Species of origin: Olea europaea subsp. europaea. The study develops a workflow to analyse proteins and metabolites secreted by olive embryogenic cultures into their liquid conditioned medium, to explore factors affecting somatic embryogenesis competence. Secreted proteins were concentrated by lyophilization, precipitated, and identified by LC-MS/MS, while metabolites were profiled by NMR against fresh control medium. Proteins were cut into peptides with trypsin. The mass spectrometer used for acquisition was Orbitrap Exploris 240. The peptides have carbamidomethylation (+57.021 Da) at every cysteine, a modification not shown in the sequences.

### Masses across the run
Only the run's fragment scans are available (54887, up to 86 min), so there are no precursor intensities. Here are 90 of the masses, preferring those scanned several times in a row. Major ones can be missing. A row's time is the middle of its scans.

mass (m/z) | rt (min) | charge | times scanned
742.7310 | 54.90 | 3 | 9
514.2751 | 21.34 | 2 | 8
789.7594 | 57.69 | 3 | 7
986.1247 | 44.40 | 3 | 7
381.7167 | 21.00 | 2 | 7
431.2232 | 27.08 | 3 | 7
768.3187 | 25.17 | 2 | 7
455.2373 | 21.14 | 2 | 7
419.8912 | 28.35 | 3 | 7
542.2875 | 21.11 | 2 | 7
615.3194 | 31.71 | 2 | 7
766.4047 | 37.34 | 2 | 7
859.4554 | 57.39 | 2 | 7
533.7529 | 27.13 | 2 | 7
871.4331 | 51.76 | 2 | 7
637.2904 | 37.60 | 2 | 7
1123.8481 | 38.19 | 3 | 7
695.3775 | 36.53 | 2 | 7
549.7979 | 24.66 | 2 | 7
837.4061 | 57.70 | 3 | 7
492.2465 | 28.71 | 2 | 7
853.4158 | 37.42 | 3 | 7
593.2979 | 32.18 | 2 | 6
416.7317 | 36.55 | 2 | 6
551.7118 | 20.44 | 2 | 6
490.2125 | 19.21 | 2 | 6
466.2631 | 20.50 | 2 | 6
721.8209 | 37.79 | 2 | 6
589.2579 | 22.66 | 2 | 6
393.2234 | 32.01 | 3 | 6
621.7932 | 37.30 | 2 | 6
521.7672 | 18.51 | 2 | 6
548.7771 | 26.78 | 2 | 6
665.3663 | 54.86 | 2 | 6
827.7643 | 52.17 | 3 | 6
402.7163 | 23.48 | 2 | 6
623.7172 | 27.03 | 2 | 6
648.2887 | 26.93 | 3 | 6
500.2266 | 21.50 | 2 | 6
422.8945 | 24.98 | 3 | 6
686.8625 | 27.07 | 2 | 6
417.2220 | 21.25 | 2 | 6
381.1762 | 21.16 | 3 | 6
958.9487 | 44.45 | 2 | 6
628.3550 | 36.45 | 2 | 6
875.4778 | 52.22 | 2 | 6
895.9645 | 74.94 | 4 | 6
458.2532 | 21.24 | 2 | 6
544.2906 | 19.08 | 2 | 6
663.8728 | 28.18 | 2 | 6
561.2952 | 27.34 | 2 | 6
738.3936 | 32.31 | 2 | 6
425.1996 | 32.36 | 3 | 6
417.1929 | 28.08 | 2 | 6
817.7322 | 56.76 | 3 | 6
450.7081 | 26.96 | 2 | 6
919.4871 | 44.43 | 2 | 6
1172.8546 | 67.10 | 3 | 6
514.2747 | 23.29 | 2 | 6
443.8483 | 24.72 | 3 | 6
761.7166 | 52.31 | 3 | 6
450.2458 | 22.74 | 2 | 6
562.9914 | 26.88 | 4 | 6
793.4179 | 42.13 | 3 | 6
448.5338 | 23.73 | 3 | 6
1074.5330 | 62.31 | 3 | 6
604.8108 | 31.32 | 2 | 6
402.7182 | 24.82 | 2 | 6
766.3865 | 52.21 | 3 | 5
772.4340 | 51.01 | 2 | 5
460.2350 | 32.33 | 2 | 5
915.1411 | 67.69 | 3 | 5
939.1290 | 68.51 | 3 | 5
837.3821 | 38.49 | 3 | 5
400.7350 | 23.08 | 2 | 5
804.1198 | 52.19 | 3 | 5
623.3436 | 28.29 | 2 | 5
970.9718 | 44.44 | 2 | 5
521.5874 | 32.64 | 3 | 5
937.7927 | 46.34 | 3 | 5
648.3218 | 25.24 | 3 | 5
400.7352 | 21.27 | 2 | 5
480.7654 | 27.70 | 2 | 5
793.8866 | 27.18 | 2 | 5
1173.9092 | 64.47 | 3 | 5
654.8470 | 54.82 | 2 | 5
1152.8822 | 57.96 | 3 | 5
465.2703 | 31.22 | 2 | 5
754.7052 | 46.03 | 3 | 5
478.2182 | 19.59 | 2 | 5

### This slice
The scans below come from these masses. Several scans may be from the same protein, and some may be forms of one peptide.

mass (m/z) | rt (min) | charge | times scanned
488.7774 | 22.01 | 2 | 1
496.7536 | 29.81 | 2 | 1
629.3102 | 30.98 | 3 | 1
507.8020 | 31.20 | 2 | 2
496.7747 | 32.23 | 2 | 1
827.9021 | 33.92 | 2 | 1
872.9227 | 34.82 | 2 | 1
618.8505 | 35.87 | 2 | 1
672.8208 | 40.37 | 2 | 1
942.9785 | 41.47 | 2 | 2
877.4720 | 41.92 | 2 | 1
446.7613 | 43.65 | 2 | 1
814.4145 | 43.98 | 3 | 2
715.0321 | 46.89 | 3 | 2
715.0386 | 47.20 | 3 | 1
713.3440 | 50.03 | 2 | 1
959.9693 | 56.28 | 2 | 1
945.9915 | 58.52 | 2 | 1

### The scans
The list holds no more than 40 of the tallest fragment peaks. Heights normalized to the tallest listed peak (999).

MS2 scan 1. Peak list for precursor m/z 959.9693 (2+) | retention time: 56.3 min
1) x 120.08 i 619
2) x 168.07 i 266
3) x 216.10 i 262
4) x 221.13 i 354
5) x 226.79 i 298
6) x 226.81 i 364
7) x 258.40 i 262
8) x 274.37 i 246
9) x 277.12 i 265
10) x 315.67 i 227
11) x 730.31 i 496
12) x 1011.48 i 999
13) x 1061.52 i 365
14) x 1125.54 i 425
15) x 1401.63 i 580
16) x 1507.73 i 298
Assignment: FTVGLFENPLADYSM[Oxidation]AK, high, 90%
Source protein: Lysosomal beta glucosidase-like (OLEA9_A012049, A0A8S0Q7I5)
Fragment assignments: [(1011.48, "y9"), (120.08, "imm. F"), (1401.63, "y12"), (730.31, "y6"), (1125.54, "y10"), (221.13, "a2"), (277.12, "int. FE")]

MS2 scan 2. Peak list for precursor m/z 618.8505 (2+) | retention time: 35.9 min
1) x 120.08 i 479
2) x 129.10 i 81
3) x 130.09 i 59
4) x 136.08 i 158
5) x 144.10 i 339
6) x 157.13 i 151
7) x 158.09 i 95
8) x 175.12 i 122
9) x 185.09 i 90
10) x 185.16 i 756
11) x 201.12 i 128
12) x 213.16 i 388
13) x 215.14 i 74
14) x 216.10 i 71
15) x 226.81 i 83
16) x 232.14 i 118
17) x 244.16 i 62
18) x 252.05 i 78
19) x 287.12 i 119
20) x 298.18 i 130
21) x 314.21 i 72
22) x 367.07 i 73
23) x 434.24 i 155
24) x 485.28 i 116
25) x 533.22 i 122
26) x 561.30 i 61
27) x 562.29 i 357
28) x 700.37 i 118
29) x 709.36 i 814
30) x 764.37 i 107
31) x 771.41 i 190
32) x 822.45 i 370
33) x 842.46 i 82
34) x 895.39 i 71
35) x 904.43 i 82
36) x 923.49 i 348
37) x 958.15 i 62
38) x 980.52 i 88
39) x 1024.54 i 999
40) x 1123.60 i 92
Assignment: LVTTLFQTTGR, very high, 99%
Source protein: Fasciclin-like arabinogalactan 4 (OLEA9_A024422, A0A8S0UWA2)
Fragment assignments: [(1024.54, "y9"), (709.36, "y6"), (185.16, "a2"), (120.08, "imm. F"), (213.16, "b2"), (822.45, "y7"), (562.29, "y5"), (923.49, "y8"), (434.24, "y4"), (201.12, "int. VT"), (175.12, "y1"), (232.14, "y2"), (158.09, "y1-NH3"), (1123.60, "y10"), (215.14, "int. TL"), (314.21, "b3")]

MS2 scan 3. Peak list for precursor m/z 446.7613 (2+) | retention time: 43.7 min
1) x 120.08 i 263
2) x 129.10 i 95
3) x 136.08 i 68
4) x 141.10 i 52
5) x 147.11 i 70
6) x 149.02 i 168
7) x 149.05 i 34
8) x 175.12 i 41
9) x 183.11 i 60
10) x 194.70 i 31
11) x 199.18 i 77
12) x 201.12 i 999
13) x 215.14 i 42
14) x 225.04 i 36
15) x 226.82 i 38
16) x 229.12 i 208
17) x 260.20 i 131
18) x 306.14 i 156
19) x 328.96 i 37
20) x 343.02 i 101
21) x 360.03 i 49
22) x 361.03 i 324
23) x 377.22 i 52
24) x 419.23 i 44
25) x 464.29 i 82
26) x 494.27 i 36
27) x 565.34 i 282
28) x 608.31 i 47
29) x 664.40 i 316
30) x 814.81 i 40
Assignment: DLVTGFLK, very high, 98%
Source protein: Lysosomal beta glucosidase-like (OLEA9_A012049, A0A8S0Q7I5)
Fragment assignments: [(201.12, "a2"), (664.40, "y6"), (565.34, "y5"), (120.08, "imm. F"), (229.12, "b2"), (306.14, "int. TGF"), (260.20, "y2"), (129.10, "y1-H2O"), (464.29, "y4"), (147.11, "y1"), (419.23, "int. TGFL")]

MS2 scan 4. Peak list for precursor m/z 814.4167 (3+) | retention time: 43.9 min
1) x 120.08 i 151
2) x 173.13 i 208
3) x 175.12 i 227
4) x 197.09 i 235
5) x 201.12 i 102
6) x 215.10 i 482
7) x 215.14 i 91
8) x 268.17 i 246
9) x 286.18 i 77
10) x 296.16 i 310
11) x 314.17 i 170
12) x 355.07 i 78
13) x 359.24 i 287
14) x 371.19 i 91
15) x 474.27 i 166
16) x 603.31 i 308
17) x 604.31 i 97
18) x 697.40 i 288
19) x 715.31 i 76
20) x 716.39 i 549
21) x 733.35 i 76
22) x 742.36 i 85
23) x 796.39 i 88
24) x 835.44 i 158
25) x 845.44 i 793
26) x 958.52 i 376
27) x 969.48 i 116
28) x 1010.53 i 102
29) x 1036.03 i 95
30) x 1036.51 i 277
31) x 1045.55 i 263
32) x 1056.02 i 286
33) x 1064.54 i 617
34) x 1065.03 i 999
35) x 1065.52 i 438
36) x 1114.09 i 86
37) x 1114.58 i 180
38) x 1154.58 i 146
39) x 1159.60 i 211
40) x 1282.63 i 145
Assignment: [Acetyl]-ATVGGIRPSEGSQNSLEIEDLAR, very high, 99%
Source protein: Cysteine proteinase inhibitor (OLEA9_A097359, A0A8S0SG55)
Fragment assignments: [(1065.03, "y20^2 isotope"), (845.44, "y7"), (1064.54, "y20^2"), (716.39, "y6"), (215.10, "b2"), (958.52, "y8"), (296.16, "b3-H2O"), (603.31, "y5"), (697.40, "b7"), (359.24, "y3"), (1056.02, "y20-NH3^2"), (1045.55, "y9"), (197.09, "b2-H2O"), (175.12, "y1"), (1159.60, "y10"), (173.13, "int. TV-CO"), (1114.58, "y21^2 isotope"), (314.17, "b3"), (474.27, "y4"), (1154.58, "b12"), (1282.63, "b13"), (1010.53, "b10"), (201.12, "int. TV"), (1036.03, "y19^2"), (371.19, "b4"), (1114.09, "y21^2"), (742.36, "b15^2"), (286.18, "a3"), (733.35, "b15-H2O^2")]

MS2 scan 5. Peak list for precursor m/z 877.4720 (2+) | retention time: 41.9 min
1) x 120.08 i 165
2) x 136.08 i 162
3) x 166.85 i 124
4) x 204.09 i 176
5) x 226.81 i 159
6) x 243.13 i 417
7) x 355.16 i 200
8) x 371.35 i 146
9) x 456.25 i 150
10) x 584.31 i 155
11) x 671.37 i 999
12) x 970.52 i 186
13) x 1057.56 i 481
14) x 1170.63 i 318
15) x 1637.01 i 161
Assignment: LEVNQLSGEIPQELGK, high, 90%
Source protein: Probably inactive leucine-rich repeat receptor kinase At3g28040 (OLEA9_A102443, A0A8S0UPH2)
Fragment assignments: [(671.37, "y6"), (1057.56, "y10"), (243.13, "b2"), (1170.63, "y11"), (970.52, "y9"), (584.31, "b5"), (456.25, "b4")]

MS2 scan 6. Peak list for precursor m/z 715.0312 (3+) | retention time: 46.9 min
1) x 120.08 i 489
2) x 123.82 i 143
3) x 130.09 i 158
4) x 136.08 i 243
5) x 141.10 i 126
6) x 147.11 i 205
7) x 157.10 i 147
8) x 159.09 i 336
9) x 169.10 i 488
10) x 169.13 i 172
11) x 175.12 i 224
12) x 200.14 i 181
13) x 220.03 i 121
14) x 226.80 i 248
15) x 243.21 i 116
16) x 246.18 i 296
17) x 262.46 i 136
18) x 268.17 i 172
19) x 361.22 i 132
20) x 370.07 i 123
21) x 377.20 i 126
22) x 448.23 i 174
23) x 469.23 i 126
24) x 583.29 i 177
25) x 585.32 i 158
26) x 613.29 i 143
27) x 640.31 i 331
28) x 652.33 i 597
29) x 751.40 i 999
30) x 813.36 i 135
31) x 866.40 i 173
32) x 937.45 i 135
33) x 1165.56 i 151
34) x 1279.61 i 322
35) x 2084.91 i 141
Assignment: APVQAHFGELDNIVGFSDVK, very high, 99%
Source protein: Carboxymethylenebutenolidase homolog (OLEA9_A009625, A0A8S0Q4M9)
Fragment assignments: [(751.40, "b7"), (652.33, "y6"), (120.08, "imm. F"), (169.10, "b2"), (640.31, "b12^2"), (1279.61, "b12"), (246.18, "y2"), (147.11, "y1"), (583.29, "b11^2"), (448.23, "y4"), (268.17, "b3"), (130.09, "y1-NH3"), (1165.56, "b11"), (157.10, "int. VG"), (937.45, "b9"), (141.10, "a2"), (469.23, "b9^2")]

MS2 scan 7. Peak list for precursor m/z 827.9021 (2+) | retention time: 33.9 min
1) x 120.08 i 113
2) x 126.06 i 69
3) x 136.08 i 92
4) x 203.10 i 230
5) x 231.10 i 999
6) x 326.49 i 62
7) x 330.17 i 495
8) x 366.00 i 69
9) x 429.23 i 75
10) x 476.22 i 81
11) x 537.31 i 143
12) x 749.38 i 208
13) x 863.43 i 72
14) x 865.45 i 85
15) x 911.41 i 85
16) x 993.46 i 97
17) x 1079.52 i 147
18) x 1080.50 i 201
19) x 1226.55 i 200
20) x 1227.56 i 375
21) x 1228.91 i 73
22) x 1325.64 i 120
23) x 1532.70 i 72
Assignment: TEVVFSENPDAGYVK, very high, 99%
Source protein: Lysosomal beta glucosidase-like (OLEA9_A012049, A0A8S0Q7I5)
Fragment assignments: [(231.10, "b2"), (330.17, "b3"), (203.10, "a2"), (749.38, "y7"), (1226.55, "y11"), (1079.52, "y10"), (537.31, "y5"), (1325.64, "y12"), (120.08, "imm. F"), (136.08, "imm. Y"), (429.23, "b4"), (863.43, "y8")]

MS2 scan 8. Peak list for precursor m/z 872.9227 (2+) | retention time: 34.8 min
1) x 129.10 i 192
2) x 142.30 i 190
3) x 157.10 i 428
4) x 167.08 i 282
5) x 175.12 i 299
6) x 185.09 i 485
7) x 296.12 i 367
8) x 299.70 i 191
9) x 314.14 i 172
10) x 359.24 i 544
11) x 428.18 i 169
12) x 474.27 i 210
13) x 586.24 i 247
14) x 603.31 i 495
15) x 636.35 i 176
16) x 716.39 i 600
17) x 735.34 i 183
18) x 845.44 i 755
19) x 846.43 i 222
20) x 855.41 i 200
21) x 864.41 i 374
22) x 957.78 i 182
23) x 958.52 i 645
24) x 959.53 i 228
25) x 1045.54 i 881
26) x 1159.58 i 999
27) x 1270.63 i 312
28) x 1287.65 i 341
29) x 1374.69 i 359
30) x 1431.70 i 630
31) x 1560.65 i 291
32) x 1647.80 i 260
Against scan 4, the neutral mass is about 696.40 Da lighter. The peaks in common include that scan's y3, y4, y5, y6, y7, y8, y9 and y10. Moved by the same mass: that scan's b10 to 314.14 (b3 here), b13 to 586.24 (b6 here).
Assignment: PSEGSQNSLEIEDLAR, very high, 99%
Source protein: Cysteine proteinase inhibitor (OLEA9_A097359, A0A8S0SG55)
Fragment assignments: [(1159.58, "y10"), (1045.54, "y9"), (845.44, "y7"), (958.52, "y8"), (1431.70, "y13"), (716.39, "y6"), (359.24, "y3"), (603.31, "y5"), (185.09, "b2"), (157.10, "a2"), (864.41, "p-NH3^2"), (296.12, "b3-H2O"), (1374.69, "y12"), (1287.65, "y11"), (1270.63, "y11-NH3"), (175.12, "y1"), (167.08, "b2-H2O"), (1647.80, "y15"), (586.24, "b6"), (474.27, "y4"), (314.14, "b3")]

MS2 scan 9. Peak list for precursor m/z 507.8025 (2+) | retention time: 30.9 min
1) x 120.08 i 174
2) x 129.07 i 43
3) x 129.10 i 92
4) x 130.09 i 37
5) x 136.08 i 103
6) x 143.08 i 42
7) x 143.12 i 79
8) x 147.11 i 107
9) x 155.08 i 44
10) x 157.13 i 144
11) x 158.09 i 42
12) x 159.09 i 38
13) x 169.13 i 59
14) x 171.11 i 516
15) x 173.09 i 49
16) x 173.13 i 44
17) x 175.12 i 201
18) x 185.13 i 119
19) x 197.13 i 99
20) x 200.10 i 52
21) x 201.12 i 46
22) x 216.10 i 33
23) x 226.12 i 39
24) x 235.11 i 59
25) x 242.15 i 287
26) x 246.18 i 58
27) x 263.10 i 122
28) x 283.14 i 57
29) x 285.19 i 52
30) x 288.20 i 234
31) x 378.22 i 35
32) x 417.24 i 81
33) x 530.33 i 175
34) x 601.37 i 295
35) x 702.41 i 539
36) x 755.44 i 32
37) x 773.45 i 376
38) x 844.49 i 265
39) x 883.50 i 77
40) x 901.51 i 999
Assignment: IGAATALEIR, very high, 99%
Source protein: Lysosomal beta glucosidase-like (OLEA9_A012049, A0A8S0Q7I5)
Fragment assignments: [(901.51, "y9"), (702.41, "y6"), (171.11, "b2"), (773.45, "y7"), (601.37, "y5"), (242.15, "b3"), (844.49, "y8"), (288.20, "y2"), (175.12, "y1"), (530.33, "y4"), (157.13, "int. AL-CO"), (185.13, "int. AL"), (417.24, "y3"), (143.12, "a2"), (883.50, "y9-H2O"), (200.10, "int. GAA"), (173.09, "int. AT"), (155.08, "int. AT-H2O"), (129.07, "int. GA"), (143.08, "int. AA"), (158.09, "y1-NH3"), (378.22, "y7-H2O^2"), (755.44, "y7-H2O")]

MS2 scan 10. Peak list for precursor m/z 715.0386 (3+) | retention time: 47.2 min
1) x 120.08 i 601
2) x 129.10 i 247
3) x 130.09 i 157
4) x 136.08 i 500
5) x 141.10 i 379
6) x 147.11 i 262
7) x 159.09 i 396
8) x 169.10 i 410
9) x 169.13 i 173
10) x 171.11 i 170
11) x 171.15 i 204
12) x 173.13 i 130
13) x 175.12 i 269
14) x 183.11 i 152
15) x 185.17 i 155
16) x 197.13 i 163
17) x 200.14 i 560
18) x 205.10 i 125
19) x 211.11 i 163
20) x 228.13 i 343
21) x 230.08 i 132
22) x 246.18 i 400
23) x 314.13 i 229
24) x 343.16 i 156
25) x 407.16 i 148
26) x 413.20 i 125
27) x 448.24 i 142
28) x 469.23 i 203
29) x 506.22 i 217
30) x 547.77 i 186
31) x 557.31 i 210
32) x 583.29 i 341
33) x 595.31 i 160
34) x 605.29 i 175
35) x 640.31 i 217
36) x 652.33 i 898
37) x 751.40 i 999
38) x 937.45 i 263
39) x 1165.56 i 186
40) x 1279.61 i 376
Same precursor as scan 6 and at about the same time. Shared peaks include scan 6's b11, b11^2, b12, b12^2, y1, y2, y4 and y6.
Assignment: APVQAHFGELDNIVGFSDVK, high, 90%
Source protein: Carboxymethylenebutenolidase homolog (OLEA9_A009625, A0A8S0Q4M9)
Fragment assignments: [(652.33, "y6"), (120.08, "imm. F"), (200.14, "int. VQ-CO"), (169.10, "b2"), (246.18, "y2"), (141.10, "a2"), (1279.61, "b12"), (228.13, "int. VQ"), (583.29, "b11^2"), (937.45, "b9"), (147.11, "y1"), (129.10, "y1-H2O"), (640.31, "b12^2"), (469.23, "b9^2"), (1165.56, "b11"), (169.13, "int. PV-CO"), (197.13, "int. PV"), (595.31, "y5"), (130.09, "y1-NH3"), (343.16, "int. LDN"), (407.16, "int. GFSD"), (448.24, "y4"), (230.08, "int. DN"), (205.10, "int. FG")]

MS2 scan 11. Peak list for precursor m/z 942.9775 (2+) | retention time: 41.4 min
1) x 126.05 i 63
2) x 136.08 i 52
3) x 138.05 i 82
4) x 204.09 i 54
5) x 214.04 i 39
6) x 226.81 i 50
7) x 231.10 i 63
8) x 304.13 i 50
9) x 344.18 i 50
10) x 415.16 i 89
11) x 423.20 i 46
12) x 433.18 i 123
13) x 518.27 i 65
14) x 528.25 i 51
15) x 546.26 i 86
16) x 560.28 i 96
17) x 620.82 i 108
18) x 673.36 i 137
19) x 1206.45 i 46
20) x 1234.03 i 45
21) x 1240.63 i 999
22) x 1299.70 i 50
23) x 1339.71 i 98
Assignment: AMTEIVPGLQGDIPSNSR, high, 90%
Source protein: Lysosomal beta glucosidase-like (OLEA9_A012049, A0A8S0Q7I5)
Fragment assignments: [(1240.63, "y12"), (673.36, "y6"), (433.18, "b4"), (620.82, "y12^2"), (1339.71, "y13"), (560.28, "y5"), (415.16, "b4-H2O"), (546.26, "b5"), (518.27, "a5"), (231.10, "int. TE"), (528.25, "b5-H2O"), (344.18, "int. TEI"), (304.13, "b3")]

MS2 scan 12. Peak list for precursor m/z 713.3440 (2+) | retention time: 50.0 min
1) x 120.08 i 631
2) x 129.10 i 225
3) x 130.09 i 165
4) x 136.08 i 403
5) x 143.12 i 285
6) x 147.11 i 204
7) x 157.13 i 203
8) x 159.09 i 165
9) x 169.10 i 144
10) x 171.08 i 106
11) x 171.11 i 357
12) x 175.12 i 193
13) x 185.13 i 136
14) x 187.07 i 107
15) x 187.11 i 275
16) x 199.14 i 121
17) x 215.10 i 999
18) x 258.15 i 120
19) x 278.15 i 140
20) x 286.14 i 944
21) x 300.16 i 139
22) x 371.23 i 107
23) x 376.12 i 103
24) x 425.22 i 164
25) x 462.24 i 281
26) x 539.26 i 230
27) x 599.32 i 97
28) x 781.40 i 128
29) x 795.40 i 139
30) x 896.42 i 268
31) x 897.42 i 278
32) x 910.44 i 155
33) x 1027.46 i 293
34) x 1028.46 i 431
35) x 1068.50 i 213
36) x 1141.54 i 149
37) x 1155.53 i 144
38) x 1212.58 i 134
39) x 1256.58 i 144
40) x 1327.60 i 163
Assignment: VDALMDEINFMK, very high, 99%
Source protein: Keratin, type II cytoskeletal 5 (KRT5, P13647, Homo sapiens) (or a close relative), a common contaminant
Fragment assignments: [(215.10, "b2"), (286.14, "b3"), (120.08, "imm. F"), (1027.46, "y8"), (897.42, "y7 isotope"), (187.11, "a2"), (896.42, "y7"), (539.26, "y4"), (129.10, "y1-H2O"), (147.11, "y1"), (157.13, "int. AL-CO"), (130.09, "y1-NH3"), (425.22, "y3"), (278.15, "y2"), (300.16, "int. DAL"), (185.13, "int. AL"), (781.40, "y6"), (258.15, "a3"), (187.07, "int. DA"), (376.12, "int. MDE")]

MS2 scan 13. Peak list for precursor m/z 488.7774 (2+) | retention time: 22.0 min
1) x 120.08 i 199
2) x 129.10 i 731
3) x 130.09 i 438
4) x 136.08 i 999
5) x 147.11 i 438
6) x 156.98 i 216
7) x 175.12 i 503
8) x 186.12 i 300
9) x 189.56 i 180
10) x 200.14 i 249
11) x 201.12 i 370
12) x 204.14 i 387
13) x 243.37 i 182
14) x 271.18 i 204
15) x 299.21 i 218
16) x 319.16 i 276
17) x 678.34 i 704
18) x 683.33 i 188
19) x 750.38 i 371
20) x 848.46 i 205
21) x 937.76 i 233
Assignment: KGIPYVDGK, high, 95%
Source protein: Lysosomal beta glucosidase-like (OLEA9_A012049, A0A8S0Q7I5)
Fragment assignments: [(136.08, "imm. Y"), (129.10, "y1-H2O"), (678.34, "y6"), (130.09, "y1-NH3"), (147.11, "y1"), (204.14, "y2"), (186.12, "b2"), (319.16, "y3"), (299.21, "b3"), (848.46, "y8")]

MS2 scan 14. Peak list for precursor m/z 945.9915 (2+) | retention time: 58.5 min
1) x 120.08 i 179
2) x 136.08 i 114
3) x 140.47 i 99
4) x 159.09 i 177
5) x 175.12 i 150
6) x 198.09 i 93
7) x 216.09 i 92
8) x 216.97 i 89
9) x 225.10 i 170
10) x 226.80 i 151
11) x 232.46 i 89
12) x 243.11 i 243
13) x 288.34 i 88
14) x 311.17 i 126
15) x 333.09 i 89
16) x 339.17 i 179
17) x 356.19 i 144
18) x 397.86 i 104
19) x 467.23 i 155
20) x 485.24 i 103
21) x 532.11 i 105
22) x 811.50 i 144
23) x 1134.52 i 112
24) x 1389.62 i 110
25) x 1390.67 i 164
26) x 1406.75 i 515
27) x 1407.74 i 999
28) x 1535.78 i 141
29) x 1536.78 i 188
Assignment: QNLEPLFEQYINNLR, high, 90%
Source protein: Keratin, type II cytoskeletal 5 (KRT5, P13647, Homo sapiens) (or a close relative), a common contaminant
Fragment assignments: [(1406.75, "y11"), (243.11, "b2"), (1536.78, "y12 isotope"), (120.08, "imm. F"), (339.17, "b3-NH3"), (225.10, "b2-H2O"), (467.23, "b4-H2O"), (175.12, "y1"), (356.19, "b3"), (1535.78, "y12"), (136.08, "imm. Y"), (485.24, "b4")]

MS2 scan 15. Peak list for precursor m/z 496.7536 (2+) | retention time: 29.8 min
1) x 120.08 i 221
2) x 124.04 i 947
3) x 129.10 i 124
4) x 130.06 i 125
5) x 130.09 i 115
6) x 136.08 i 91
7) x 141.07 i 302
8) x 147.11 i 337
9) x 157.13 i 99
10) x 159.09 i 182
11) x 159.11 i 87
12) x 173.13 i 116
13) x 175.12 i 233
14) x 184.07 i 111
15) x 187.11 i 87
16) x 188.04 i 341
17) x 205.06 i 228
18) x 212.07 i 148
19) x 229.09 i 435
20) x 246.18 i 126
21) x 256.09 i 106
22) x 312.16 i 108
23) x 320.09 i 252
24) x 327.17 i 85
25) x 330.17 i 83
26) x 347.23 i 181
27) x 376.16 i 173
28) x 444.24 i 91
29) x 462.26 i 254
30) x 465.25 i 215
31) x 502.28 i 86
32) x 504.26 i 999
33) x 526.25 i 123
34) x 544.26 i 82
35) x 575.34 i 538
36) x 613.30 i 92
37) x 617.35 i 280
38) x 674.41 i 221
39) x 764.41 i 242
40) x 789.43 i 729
Assignment: NNFIPMTR, moderate, 70% / anything else, very low, 30%
Source protein: Lysosomal beta glucosidase-like (OLEA9_A012049, A0A8S0Q7I5), if the peptide is right
Fragment assignments: [(504.26, "y4"), (229.09, "b2"), (617.35, "y5"), (764.41, "y6"), (175.12, "y1"), (120.08, "imm. F"), (376.16, "b3"), (212.07, "b2-NH3")]
Apparently also in the isolation window: GM[Oxidation]DVIDTVK (2+), giving y1 147.11, b2 205.06, y2 246.18, b3 320.09, y3 347.23, y4 462.26, y5 575.34, y6 674.41, y7 789.43

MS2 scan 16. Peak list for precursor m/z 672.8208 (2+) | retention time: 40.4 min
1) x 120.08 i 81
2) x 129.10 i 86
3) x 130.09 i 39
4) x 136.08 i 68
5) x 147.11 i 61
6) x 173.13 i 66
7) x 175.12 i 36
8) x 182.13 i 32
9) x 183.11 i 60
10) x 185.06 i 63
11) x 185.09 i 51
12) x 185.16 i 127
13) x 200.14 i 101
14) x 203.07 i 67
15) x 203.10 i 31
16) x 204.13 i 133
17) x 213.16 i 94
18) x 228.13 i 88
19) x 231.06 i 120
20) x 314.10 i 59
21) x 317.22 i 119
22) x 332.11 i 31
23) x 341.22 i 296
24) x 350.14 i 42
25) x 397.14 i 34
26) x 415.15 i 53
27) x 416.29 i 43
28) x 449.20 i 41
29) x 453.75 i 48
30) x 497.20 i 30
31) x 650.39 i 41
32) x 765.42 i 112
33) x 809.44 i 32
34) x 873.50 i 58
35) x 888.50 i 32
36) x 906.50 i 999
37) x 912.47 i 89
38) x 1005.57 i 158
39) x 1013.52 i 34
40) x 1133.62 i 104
Assignment: DDTTFDAYVIGK, very high, 99%
Source protein: Carboxymethylenebutenolidase homolog (OLEA9_A009625, A0A8S0Q4M9)
Fragment assignments: [(204.13, "y2"), (231.06, "b2"), (317.22, "y3"), (765.42, "y7"), (912.47, "y8"), (129.10, "y1-H2O"), (120.08, "imm. F"), (136.08, "imm. Y"), (203.07, "a2"), (147.11, "y1"), (314.10, "b3-H2O"), (415.15, "b4-H2O"), (416.29, "y4"), (350.14, "int. DAY"), (449.20, "int. DAYV"), (650.39, "y6"), (130.09, "y1-NH3"), (1013.52, "y9"), (332.11, "b3"), (497.20, "int. FDAY")]

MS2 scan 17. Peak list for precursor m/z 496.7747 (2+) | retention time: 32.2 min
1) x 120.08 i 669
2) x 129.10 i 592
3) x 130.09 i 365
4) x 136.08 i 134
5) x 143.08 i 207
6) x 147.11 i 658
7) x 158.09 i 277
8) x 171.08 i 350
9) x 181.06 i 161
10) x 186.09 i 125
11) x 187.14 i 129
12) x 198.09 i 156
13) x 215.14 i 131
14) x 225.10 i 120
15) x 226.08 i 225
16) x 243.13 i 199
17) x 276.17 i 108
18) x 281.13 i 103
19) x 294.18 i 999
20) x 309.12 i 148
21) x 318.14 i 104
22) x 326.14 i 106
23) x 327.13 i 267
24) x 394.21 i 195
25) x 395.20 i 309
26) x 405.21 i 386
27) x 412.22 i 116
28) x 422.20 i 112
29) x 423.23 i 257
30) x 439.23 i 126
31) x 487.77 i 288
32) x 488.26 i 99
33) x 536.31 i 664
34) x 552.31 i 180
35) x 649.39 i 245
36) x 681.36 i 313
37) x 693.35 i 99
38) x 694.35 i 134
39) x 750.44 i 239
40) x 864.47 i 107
Assignment: QNTLLEFK, very high, 99%
Source protein: Cysteine proteinase inhibitor (OLEA9_A097359, A0A8S0SG55)
Fragment assignments: [(294.18, "y2"), (120.08, "imm. F"), (536.31, "y4"), (147.11, "y1"), (129.10, "y1-H2O"), (405.21, "y3-H2O"), (130.09, "y1-NH3"), (681.36, "b6-H2O"), (487.77, "p-H2O^2"), (327.13, "b3-NH3"), (423.23, "y3"), (649.39, "y5"), (750.44, "y6"), (226.08, "b2-NH3"), (243.13, "int. LE"), (552.31, "b5-H2O"), (215.14, "int. TL"), (187.14, "int. TL-CO"), (439.23, "b4-H2O"), (225.10, "b2-H2O"), (276.17, "y2-H2O"), (864.47, "y7"), (326.14, "b3-H2O"), (488.26, "p-NH3^2")]

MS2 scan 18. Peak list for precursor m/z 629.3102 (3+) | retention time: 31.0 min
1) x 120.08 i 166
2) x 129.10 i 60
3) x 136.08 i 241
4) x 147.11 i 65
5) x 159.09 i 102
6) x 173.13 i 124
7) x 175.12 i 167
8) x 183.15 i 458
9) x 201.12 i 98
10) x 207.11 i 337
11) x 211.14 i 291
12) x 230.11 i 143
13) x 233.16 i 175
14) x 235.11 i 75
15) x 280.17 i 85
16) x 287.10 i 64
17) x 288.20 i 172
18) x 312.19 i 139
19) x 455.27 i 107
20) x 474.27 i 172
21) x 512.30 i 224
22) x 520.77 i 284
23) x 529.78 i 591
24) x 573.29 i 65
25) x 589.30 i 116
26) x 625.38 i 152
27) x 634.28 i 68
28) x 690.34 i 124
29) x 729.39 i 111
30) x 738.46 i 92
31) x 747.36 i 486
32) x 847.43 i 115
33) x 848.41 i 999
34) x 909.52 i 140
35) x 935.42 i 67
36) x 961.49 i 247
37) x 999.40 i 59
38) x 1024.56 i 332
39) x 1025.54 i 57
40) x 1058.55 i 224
Assignment: not identified

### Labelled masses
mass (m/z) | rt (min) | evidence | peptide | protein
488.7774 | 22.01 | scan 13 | KGIPYVDGK | Lysosomal beta glucosidase-like (A0A8S0Q7I5)
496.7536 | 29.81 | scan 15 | NNFIPMTR (uncertain) | Lysosomal beta glucosidase-like (A0A8S0Q7I5), if the peptide is right
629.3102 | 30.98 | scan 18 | unknown | -
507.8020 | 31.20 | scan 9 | IGAATALEIR | Lysosomal beta glucosidase-like (A0A8S0Q7I5)
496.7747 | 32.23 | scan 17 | QNTLLEFK | Cysteine proteinase inhibitor (A0A8S0SG55)
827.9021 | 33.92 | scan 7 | TEVVFSENPDAGYVK | Lysosomal beta glucosidase-like (A0A8S0Q7I5)
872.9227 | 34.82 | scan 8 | PSEGSQNSLEIEDLAR | Cysteine proteinase inhibitor (A0A8S0SG55)
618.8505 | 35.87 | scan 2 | LVTTLFQTTGR | Fasciclin-like arabinogalactan 4 (A0A8S0UWA2)
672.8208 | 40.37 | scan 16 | DDTTFDAYVIGK | Carboxymethylenebutenolidase homolog (A0A8S0Q4M9)
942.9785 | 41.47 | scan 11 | AMTEIVPGLQGDIPSNSR | Lysosomal beta glucosidase-like (A0A8S0Q7I5)
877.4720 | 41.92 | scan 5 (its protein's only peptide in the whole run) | LEVNQLSGEIPQELGK | Probably inactive leucine-rich repeat receptor kinase At3g28040 (A0A8S0UPH2) (rests on one peptide)
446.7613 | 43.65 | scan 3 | DLVTGFLK | Lysosomal beta glucosidase-like (A0A8S0Q7I5)
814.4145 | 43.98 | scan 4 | [Acetyl]-ATVGGIRPSEGSQNSLEIEDLAR | Cysteine proteinase inhibitor (A0A8S0SG55)
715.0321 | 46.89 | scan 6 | APVQAHFGELDNIVGFSDVK | Carboxymethylenebutenolidase homolog (A0A8S0Q4M9)
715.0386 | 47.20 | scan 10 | APVQAHFGELDNIVGFSDVK | Carboxymethylenebutenolidase homolog (A0A8S0Q4M9)
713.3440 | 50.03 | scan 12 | VDALMDEINFMK | KRT5 of Homo sapiens (or a close relative), a contaminant
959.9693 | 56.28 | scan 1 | FTVGLFENPLADYSM[Oxidation]AK | Lysosomal beta glucosidase-like (A0A8S0Q7I5)
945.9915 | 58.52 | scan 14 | QNLEPLFEQYINNLR | KRT5 of Homo sapiens (or a close relative), a contaminant

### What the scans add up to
- Scans 1, 3, 7, 9, 11 and 13: 6 peptides of Lysosomal beta glucosidase-like (OLEA9_A012049, A0A8S0Q7I5). These scans cover residues 150-159, 195-221, 289-296, 377-393 and 481-495 of its 627 residues. Scan 15 may belong here too.
- Scans 4, 8 and 17: 3 peptides of Cysteine proteinase inhibitor (OLEA9_A097359, A0A8S0SG55). These scans cover residues 2-24 and 34-41 of its 95 residues.
- Scans 6, 10 and 16: 2 peptides of Carboxymethylenebutenolidase homolog (OLEA9_A009625, A0A8S0Q4M9). These scans cover residues 260-271 and 398-417 of its 486 residues.
- Scans 12 and 14: 2 peptides of Keratin, type II cytoskeletal 5 (KRT5, P13647, Homo sapiens), a common contaminant. These scans cover residues 213-227 and 293-304 of its 590 residues.